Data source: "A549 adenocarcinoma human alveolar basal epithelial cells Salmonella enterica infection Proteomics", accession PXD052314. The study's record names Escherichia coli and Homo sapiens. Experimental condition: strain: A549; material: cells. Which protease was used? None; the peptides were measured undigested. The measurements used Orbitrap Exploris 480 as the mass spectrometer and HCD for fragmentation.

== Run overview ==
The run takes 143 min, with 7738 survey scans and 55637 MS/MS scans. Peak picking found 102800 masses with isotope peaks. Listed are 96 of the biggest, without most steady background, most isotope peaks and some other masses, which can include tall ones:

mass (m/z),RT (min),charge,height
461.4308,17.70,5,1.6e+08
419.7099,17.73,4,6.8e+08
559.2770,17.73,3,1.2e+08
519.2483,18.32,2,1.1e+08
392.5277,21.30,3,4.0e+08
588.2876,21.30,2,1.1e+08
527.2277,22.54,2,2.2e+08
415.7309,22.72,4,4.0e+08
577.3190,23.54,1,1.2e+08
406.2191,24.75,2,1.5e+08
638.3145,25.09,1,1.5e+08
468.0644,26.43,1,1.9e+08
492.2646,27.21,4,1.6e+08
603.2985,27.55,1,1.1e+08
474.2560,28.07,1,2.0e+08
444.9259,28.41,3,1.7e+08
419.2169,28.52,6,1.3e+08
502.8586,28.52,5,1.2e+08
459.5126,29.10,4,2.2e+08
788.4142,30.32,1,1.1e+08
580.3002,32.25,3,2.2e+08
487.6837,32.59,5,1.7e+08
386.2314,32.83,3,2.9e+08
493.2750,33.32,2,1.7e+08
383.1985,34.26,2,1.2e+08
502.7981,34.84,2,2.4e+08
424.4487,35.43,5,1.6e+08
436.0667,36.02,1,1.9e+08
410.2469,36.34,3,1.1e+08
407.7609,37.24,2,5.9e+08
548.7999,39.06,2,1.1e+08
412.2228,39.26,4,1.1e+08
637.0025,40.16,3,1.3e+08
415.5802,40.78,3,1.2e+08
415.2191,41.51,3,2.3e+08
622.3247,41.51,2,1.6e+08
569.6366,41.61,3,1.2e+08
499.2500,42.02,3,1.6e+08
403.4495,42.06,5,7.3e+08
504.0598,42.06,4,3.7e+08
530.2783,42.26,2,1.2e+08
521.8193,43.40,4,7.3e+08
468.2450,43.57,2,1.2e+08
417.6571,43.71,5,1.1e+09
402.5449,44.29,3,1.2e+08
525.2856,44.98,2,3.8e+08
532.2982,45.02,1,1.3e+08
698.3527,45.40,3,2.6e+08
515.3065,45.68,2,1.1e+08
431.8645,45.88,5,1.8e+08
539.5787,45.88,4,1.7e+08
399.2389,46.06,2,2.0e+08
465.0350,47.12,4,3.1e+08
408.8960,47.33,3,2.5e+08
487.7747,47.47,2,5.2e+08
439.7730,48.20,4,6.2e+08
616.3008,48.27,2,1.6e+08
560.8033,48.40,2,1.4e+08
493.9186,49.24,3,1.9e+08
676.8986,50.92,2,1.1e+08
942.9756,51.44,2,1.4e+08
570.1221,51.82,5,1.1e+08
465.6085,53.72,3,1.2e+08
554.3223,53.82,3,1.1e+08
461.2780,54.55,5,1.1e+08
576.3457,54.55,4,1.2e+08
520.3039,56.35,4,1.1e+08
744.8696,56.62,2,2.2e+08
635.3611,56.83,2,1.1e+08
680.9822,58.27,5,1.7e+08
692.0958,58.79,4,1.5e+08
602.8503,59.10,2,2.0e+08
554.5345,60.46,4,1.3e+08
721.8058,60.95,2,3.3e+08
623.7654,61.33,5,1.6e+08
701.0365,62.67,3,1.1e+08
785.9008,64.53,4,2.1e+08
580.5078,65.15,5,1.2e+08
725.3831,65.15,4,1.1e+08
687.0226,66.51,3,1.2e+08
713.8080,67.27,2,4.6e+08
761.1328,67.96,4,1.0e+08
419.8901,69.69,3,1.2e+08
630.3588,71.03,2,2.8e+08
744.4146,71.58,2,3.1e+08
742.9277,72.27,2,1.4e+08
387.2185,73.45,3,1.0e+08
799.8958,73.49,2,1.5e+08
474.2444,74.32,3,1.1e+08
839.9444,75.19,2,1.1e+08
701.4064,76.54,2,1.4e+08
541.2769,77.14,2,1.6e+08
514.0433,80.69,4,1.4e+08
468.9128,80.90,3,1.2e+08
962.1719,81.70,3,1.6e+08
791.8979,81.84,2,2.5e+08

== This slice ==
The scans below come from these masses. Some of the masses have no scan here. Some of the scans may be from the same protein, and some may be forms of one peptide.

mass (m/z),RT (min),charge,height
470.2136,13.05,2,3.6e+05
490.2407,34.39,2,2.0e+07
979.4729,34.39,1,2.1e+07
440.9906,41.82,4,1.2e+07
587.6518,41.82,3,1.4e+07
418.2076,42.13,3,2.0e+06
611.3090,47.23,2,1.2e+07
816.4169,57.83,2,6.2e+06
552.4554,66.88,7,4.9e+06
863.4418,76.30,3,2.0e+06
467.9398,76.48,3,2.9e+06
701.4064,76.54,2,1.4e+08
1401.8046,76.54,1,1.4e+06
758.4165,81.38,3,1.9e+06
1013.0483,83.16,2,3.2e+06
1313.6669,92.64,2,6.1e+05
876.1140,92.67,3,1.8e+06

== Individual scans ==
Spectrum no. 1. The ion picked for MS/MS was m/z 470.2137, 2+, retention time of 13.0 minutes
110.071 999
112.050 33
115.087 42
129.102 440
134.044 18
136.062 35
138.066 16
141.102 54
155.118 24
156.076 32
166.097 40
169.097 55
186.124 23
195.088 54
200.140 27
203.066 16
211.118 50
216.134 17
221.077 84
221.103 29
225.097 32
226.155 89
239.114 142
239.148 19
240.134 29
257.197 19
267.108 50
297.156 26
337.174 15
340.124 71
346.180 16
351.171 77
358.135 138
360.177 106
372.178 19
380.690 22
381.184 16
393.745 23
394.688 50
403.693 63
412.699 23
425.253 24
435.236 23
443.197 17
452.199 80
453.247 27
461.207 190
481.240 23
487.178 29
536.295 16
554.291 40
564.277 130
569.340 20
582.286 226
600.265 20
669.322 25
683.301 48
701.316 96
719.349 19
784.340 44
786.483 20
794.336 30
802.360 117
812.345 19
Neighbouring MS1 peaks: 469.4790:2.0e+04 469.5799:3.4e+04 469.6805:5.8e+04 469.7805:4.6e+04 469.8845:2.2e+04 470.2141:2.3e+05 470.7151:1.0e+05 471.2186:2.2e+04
Candidate: HTTLEHSD, probability 0.99
Fragment assignments: y1 (134.044), y2 (221.077), y3 (358.135), y4 (487.178), y5 (600.265), y6 (701.316), y7 (802.360), b2 (239.114), b4 (453.247), b5 (582.286), b6 (719.349), b6^2 (360.177), b7^2 (403.693), y2-H2O (203.066), y3-H2O (340.124), y6-H2O (683.301), y7-H2O (784.340), b2-H2O (221.103), b4-H2O (435.236), b5-H2O (564.277), b6-H2O^2 (351.171), b7-H2O^2 (394.688), a2 (211.118), a4 (425.253), a5 (554.291), parent-H2O^2 (461.207), int. HS (225.097), int. EH (267.108), int. TLEH (481.240), imm. H (110.071)

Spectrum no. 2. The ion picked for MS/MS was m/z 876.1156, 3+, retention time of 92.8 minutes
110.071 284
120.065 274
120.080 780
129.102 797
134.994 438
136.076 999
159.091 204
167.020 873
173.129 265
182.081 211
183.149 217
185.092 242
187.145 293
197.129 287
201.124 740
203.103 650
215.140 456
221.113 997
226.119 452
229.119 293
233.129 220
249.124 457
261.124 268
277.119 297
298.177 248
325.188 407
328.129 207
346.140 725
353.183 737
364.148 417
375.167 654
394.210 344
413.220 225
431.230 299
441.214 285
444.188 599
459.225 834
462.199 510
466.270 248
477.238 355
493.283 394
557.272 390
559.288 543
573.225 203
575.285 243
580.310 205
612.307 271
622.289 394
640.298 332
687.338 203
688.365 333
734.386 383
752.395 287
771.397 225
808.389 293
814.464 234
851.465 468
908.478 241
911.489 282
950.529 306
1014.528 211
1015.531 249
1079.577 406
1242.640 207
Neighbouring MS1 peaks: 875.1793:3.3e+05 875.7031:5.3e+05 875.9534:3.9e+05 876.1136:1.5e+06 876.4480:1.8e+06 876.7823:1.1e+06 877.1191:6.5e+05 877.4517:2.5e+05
Candidate: EFSIYPAPQVSTAVVEPYNSILTT, probability 0.90
Fragment assignments: y1 (120.065), y2 (221.113), y8 (908.478), b2 (277.119), b3 (364.148), b4 (477.238), b5 (640.298), b7 (808.389), y2-H2O (203.103), b3-H2O (346.140), b4-H2O (459.225), b5-H2O (622.289), a2 (249.124), a5 (612.307), int. PQV (325.188), int. PYN (375.167), int. PAPQ (394.210), int. PYNS (462.199), int. PYNSI (575.285), int. PAPQVS (580.310), int. PYNSIL (688.365), imm. F (120.080), imm. Y (136.076)

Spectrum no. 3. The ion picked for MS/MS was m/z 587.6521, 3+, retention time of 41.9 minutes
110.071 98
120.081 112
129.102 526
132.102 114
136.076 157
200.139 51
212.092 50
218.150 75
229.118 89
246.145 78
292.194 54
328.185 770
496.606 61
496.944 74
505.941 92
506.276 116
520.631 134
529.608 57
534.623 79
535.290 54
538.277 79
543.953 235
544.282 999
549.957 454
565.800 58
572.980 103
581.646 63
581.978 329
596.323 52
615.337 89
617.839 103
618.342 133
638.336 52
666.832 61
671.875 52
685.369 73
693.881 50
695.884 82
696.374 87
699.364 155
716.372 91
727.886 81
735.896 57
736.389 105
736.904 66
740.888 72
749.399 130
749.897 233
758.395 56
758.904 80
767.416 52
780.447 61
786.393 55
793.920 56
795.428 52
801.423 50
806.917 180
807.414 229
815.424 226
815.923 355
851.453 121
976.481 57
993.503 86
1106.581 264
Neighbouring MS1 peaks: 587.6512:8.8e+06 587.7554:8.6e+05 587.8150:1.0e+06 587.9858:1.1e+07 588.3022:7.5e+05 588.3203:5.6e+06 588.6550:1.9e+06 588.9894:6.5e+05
Candidate: RRNLDIERPTYTNL, probability 0.90
Fragment assignments: y1 (132.102), y2 (246.145), y8 (993.503), y9 (1106.581), b5^2 (328.185), b13^2 (815.424), y2-NH3 (229.118), y8-NH3 (976.481), y13-H2O^2 (793.920), b5-NH3 (638.336), b10-NH3^2 (617.839), b11-NH3^2 (699.364), b12-H2O^2 (749.399), b12-NH3^2 (749.897), b13-NH3^2 (806.917), parent-H2O^3 (581.646), parent-NH3^3 (581.978), imm. Y (136.076), b10-NH3^2 iso1 (618.342), b13-NH3^2 iso1 (807.414), b13^2 iso1 (815.923)

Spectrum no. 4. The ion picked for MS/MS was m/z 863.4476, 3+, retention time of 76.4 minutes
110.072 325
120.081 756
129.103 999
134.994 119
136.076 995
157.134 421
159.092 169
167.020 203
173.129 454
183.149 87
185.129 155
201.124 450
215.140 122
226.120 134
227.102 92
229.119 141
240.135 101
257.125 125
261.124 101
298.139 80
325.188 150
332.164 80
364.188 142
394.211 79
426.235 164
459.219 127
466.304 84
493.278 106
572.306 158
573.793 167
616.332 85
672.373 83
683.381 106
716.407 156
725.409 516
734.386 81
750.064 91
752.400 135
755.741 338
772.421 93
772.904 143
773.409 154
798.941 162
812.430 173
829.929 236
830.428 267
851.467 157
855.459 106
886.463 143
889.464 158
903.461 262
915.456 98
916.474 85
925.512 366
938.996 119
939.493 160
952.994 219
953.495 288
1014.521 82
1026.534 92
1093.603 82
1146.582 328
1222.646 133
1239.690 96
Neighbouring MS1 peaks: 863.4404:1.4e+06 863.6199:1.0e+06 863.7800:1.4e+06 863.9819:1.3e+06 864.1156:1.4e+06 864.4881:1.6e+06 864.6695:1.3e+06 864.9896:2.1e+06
Candidate: SIYPAPQVSTAVVEPYNSILTTHT, probability 0.90
Fragment assignments: y2 (257.125), y4 (459.219), y5 (572.306), y7 (772.421), y8 (886.463), y10 (1146.582), y10^2 (573.793), y14^2 (772.904), y17^2 (916.474), b2 (201.124), b3 (364.188), b10-H2O (1026.534), a2 (173.129), int. PQV (325.188), int. PAPQ (394.211), int. PAPQV (493.278), imm. H (110.072), imm. Y (136.076), y14^2 iso1 (773.409)

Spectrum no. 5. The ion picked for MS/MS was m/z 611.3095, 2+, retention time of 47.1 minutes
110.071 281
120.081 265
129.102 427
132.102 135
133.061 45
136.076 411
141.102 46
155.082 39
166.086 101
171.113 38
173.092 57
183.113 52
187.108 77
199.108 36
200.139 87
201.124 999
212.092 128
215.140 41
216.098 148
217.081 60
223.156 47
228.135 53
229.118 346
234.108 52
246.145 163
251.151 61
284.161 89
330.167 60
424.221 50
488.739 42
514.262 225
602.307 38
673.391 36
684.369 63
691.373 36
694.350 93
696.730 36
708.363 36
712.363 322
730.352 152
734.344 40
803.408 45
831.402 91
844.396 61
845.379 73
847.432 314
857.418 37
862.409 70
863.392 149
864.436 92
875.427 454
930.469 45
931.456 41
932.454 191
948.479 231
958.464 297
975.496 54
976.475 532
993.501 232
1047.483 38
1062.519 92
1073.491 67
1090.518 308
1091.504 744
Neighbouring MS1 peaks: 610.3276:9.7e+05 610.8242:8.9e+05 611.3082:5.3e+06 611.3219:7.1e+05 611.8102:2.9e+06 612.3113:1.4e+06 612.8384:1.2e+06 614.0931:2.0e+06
Compared with scan 3, this peptide measures about 539.33 Da lighter. The peaks in common include scan 3's y1, y2 and y8.
Candidate: DIERPTYTNL, probability 0.95
Fragment assignments: y1 (132.102), y2 (246.145), y6 (708.363), y8 (993.501), b2 (229.118), b4 (514.262), b6 (712.363), b7 (875.427), b8 (976.475), b8^2 (488.739), b9 (1090.518), y2-H2O (228.135), y7-NH3 (847.432), y7-NH3^2 (424.221), y8-H2O (975.496), b6-H2O (694.350), b7-H2O (857.418), b8-H2O (958.464), b9-NH3 (1073.491), a2 (201.124), a3 (330.167), a6 (684.369), a8 (948.479), a9 (1062.519), parent-H2O^2 (602.307), int. PT-CO (171.113), int. PT (199.108), int. TN (216.098), imm. Y (136.076)

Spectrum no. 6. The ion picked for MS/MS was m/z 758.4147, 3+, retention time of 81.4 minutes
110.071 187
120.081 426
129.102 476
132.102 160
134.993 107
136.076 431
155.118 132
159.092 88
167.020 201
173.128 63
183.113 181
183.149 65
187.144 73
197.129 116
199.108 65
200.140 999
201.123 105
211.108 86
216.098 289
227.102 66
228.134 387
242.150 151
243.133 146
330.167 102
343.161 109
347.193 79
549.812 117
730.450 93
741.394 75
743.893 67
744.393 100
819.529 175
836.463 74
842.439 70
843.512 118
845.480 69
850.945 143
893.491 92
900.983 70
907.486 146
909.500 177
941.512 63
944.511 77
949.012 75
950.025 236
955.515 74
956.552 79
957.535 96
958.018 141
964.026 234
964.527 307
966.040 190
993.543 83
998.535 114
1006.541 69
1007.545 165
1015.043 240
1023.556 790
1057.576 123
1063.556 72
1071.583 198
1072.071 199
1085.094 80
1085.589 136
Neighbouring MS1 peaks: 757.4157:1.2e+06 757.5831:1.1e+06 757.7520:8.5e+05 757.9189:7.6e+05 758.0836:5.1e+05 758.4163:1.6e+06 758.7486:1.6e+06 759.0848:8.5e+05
Candidate: NLDIERPTYTNLNRLISQI, probability 0.98
Fragment assignments: y1 (132.102), y3 (347.193), y7 (843.512), y15^2 (909.500), y16^2 (966.040), y17^2 (1023.556), b2 (228.134), b3 (343.161), b6 (741.394), b14^2 (850.945), b15^2 (907.486), b16^2 (964.026), b17^2 (1007.545), b18^2 (1071.583), y2-H2O (242.150), y2-NH3 (243.133), y3-NH3 (330.167), y14-NH3^2 (836.463), y15-NH3^2 (900.983), y16-NH3^2 (957.535), y17-NH3^2 (1015.043), b2-NH3 (211.108), b14-NH3^2 (842.439), b16-NH3^2 (955.515), b17-H2O^2 (998.535), a2 (200.140), int. IS-CO (173.128), int. IS-H2O (183.113), int. PT (199.108), int. IS (201.123), int. TN (216.098), imm. Y (136.076), b16^2 iso1 (964.527)

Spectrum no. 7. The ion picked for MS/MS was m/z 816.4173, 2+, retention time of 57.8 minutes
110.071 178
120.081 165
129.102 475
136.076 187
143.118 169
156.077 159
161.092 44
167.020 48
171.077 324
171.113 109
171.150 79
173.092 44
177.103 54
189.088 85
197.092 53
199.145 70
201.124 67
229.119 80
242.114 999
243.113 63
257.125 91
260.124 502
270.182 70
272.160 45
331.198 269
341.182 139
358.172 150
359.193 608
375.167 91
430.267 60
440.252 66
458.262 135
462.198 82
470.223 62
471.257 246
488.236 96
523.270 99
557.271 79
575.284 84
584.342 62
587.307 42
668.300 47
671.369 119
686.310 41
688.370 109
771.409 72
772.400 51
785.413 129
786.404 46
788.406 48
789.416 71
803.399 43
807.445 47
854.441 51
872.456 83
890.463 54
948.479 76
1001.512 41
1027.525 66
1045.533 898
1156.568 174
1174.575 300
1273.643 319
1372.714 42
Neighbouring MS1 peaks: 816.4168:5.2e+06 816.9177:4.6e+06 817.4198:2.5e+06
Candidate: STAVVEPYNSILTTH, probability 0.99
Fragment assignments: y1 (156.077), y2 (257.125), y3 (358.172), y4 (471.257), y5 (584.342), y6 (671.369), y7 (785.413), y8 (948.479), y9 (1045.533), y9^2 (523.270), y10 (1174.575), y11 (1273.643), y12 (1372.714), b2 (189.088), b3 (260.124), b4 (359.193), b5 (458.262), b6 (587.307), y9-H2O (1027.525), y10-H2O (1156.568), b2-H2O (171.077), b3-H2O (242.114), b4-H2O (341.182), b5-H2O (440.252), a2 (161.092), a4 (331.198), a5 (430.267), int. AV-CO (143.118), int. AV (171.113), int. VV-CO (171.150), int. TA (173.092), int. VV (199.145), int. SI (201.124), int. VE (229.119), int. AVV (270.182), int. TAV (272.160), int. PYN (375.167), int. PYNS (462.198), int. PYNSI (575.284), int. PYNSIL (688.370), imm. H (110.071), imm. Y (136.076)

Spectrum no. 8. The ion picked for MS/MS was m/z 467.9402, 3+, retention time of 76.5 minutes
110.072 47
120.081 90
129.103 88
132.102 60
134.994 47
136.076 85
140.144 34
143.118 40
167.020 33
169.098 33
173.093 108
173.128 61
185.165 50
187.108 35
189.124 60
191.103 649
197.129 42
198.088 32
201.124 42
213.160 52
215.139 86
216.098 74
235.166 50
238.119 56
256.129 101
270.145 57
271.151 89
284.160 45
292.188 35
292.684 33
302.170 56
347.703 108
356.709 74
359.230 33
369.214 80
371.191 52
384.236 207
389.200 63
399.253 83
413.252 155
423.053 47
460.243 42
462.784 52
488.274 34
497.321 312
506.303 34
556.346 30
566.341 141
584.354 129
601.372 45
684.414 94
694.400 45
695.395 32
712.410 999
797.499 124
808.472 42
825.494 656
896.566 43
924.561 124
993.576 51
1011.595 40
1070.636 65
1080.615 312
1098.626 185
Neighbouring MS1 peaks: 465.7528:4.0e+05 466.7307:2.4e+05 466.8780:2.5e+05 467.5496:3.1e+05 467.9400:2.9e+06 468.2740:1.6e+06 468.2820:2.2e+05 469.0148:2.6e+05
Candidate: NRLISQIVSSITA, probability 0.99
Fragment assignments: y2 (191.103), b2 (271.151), b3 (384.236), b4 (497.321), b5 (584.354), b6 (712.410), b6^2 (356.709), b7 (825.494), b7^2 (413.252), b8 (924.561), b8^2 (462.784), b9 (1011.595), b9^2 (506.303), b10 (1098.626), y2-H2O (173.093), y5-H2O (460.243), b5-H2O (566.341), b6-H2O (694.400), b6-H2O^2 (347.703), b7-NH3 (808.472), b9-H2O (993.576), b10-H2O (1080.615), a6 (684.414), a7 (797.499), a8 (896.566), a10 (1070.636), int. VS-H2O (169.098), int. IS-CO (173.128), int. IV-CO (185.165), int. VS (187.108), int. IT-H2O (197.129), int. SQ-H2O (198.088), int. IS (201.124), int. IV (213.160), int. IT (215.139), int. SQ (216.098), int. SIT-H2O (284.160), int. SIT (302.170), int. SSIT (389.200)

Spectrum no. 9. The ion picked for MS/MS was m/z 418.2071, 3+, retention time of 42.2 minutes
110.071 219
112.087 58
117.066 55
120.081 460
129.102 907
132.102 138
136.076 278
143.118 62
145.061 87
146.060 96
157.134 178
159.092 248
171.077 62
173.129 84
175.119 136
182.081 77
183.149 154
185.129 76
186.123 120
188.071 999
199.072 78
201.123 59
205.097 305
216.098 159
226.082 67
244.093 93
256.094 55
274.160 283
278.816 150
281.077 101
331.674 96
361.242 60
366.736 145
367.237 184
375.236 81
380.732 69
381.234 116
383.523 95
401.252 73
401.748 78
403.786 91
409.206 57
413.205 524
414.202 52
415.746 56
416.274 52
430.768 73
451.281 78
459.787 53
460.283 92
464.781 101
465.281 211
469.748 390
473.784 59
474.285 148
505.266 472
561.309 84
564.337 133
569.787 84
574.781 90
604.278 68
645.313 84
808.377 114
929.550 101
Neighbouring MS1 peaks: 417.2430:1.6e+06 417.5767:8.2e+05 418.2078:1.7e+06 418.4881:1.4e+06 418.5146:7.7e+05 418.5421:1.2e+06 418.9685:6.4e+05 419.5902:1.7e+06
Candidate: NEAIYDICRR, probability 0.99
Fragment assignments: y1 (175.119), y4^2 (274.160), y5^2 (331.674), y6^2 (413.205), y7^2 (469.748), y8^2 (505.266), y9^2 (569.787), b2 (244.093), y5-NH3 (645.313), y6-NH3 (808.377), b2-H2O (226.082), a2 (216.098), imm. R-NH3 (112.087), imm. Y (136.076)

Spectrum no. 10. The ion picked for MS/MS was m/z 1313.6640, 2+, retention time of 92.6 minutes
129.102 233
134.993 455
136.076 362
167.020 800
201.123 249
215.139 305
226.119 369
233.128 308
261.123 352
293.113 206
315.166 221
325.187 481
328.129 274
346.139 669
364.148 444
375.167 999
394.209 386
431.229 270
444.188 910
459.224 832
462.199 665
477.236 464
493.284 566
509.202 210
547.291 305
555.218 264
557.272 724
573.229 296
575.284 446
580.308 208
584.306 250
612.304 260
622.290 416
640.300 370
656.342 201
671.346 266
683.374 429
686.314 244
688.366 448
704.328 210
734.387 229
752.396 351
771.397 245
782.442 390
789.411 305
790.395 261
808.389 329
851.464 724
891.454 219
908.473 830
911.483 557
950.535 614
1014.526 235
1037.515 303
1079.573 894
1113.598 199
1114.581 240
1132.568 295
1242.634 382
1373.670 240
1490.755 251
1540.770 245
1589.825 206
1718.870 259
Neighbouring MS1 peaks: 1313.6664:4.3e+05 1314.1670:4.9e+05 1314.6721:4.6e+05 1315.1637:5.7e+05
The same neutral mass as scan 2, at another charge and at about the same time. Shared peaks include that scan's b3, b4, b5, b7 and y8.
Candidate: EFSIYPAPQVSTAVVEPYNSILTT, probability 0.90
Fragment assignments: y8 (908.473), y9 (1037.515), b3 (364.148), b4 (477.236), b5 (640.300), b7 (808.389), b10 (1132.568), b14 (1490.755), b15 (1589.825), b16 (1718.870), y8-NH3 (891.454), b3-H2O (346.139), b4-H2O (459.224), b5-H2O (622.290), b13-H2O (1373.670), a5 (612.304), int. QVS (315.166), int. PQV (325.187), int. PYN (375.167), int. PAPQ (394.209), int. PYNS (462.199), int. PYNSI (575.284), int. PAPQVS (580.308), int. PQVSTA (584.306), int. PYNSIL (688.366), imm. Y (136.076)

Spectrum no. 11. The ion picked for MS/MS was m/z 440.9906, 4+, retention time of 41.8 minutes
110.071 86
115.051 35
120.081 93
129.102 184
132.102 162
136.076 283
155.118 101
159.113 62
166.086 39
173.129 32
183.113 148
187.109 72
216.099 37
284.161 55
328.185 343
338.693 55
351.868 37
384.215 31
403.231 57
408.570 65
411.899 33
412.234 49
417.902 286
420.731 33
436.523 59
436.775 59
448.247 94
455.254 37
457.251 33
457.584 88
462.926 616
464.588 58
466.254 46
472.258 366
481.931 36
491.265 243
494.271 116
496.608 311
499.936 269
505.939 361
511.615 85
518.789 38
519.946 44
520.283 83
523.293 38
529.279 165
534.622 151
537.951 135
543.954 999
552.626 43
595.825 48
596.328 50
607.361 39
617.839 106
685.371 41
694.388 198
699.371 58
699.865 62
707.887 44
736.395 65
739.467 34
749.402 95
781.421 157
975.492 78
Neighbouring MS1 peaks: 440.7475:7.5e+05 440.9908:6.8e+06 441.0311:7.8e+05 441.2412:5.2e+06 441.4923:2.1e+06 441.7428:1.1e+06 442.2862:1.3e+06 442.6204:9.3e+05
Candidate: RRNLDIERPTYTNL, probability 0.95
Fragment assignments: y1 (132.102), b5^2 (328.185), b8^3 (351.868), b9^3 (384.215), b10^3 (417.902), b11^2 (707.887), b11^3 (472.258), b12^3 (505.939), b13^3 (543.954), y8-H2O (975.492), b8-NH3^2 (518.789), b10-NH3^2 (617.839), b11-NH3^2 (699.371), b12-H2O^2 (749.402), int. TN (216.099), imm. Y (136.076)

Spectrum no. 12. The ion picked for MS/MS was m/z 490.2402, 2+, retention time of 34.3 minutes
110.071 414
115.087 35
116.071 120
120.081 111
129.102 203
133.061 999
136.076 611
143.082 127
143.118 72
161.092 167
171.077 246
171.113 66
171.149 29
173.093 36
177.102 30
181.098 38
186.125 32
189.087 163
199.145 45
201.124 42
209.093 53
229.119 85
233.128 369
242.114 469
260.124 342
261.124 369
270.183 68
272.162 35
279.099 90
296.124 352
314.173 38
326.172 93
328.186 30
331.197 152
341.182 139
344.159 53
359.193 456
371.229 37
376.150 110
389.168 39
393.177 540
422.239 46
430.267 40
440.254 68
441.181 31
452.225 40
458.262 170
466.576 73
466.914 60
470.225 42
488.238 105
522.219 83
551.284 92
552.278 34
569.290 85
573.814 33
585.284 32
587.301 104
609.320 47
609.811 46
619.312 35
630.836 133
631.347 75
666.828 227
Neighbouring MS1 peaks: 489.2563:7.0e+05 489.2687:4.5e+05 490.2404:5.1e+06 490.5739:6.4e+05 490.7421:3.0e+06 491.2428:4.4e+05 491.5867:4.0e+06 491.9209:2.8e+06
Relative to scan 7, this peptide measures about 652.35 Da lighter. Shared peaks include scan 7's b2, b3, b4, b5 and b6. Shifted by that mass: scan 7's y7 to 133.061 (y1 here), y8 to 296.124 (y2 here), y9 to 393.177 (y3 here), y10 to 522.219 (y4 here).
Candidate: STAVVEPYN, probability 0.99
Fragment assignments: y1 (133.061), y2 (296.124), y3 (393.177), y4 (522.219), b2 (189.087), b3 (260.124), b4 (359.193), b5 (458.262), b6 (587.301), y2-NH3 (279.099), y3-NH3 (376.150), b2-H2O (171.077), b3-H2O (242.114), b4-H2O (341.182), b5-H2O (440.254), b6-H2O (569.290), a2 (161.092), a4 (331.197), a5 (430.267), int. AV-CO (143.118), int. AV (171.113), int. VV-CO (171.149), int. TA (173.093), int. VV (199.145), int. VE-CO (201.124), int. VE (229.119), int. PY-CO (233.128), int. PY (261.124), int. AVV (270.183), int. TAV (272.162), int. VEP (326.172), int. VVE (328.186), int. TAVV (371.229), imm. Y (136.076)

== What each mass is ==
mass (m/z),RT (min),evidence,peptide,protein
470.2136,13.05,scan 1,HTTLEHSD,TUBA1B (or a close relative)
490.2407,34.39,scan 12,STAVVEPYN,TUBA1B (or a close relative)
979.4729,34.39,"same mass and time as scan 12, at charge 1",STAVVEPYN,TUBA1B (or a close relative)
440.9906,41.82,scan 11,RRNLDIERPTYTNL,TUBA1B (or a close relative)
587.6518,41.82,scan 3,RRNLDIERPTYTNL,TUBA1B (or a close relative)
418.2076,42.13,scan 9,NEAIYDICRR,TUBA1B (or a close relative)
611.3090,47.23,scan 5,DIERPTYTNL,TUBA1B (or a close relative)
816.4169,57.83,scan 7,STAVVEPYNSILTTH,TUBA1B (or a close relative)
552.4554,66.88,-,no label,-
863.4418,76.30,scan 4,SIYPAPQVSTAVVEPYNSILTTHT,TUBA1B (or a close relative)
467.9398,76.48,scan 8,NRLISQIVSSITA,TUBA1B (or a close relative)
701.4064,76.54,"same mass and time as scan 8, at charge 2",NRLISQIVSSITA,TUBA1B (or a close relative)
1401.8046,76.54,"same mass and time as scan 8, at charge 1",NRLISQIVSSITA,TUBA1B (or a close relative)
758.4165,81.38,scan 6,NLDIERPTYTNLNRLISQI,TUBA1B (or a close relative)
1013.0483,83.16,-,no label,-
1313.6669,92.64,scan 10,EFSIYPAPQVSTAVVEPYNSILTT,TUBA1B (or a close relative)
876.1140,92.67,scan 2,EFSIYPAPQVSTAVVEPYNSILTT,TUBA1B (or a close relative)

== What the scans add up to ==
- Scans 1, 2, 3, 4, 5, 6, 7, 8, 9, 10, 11 and 12: 10 peptides of Tubulin alpha-1B chain (TUBA1B, P68363). These scans cover residues 168-199 and 206-240 of its 451 residues. Each could also come from a close relative.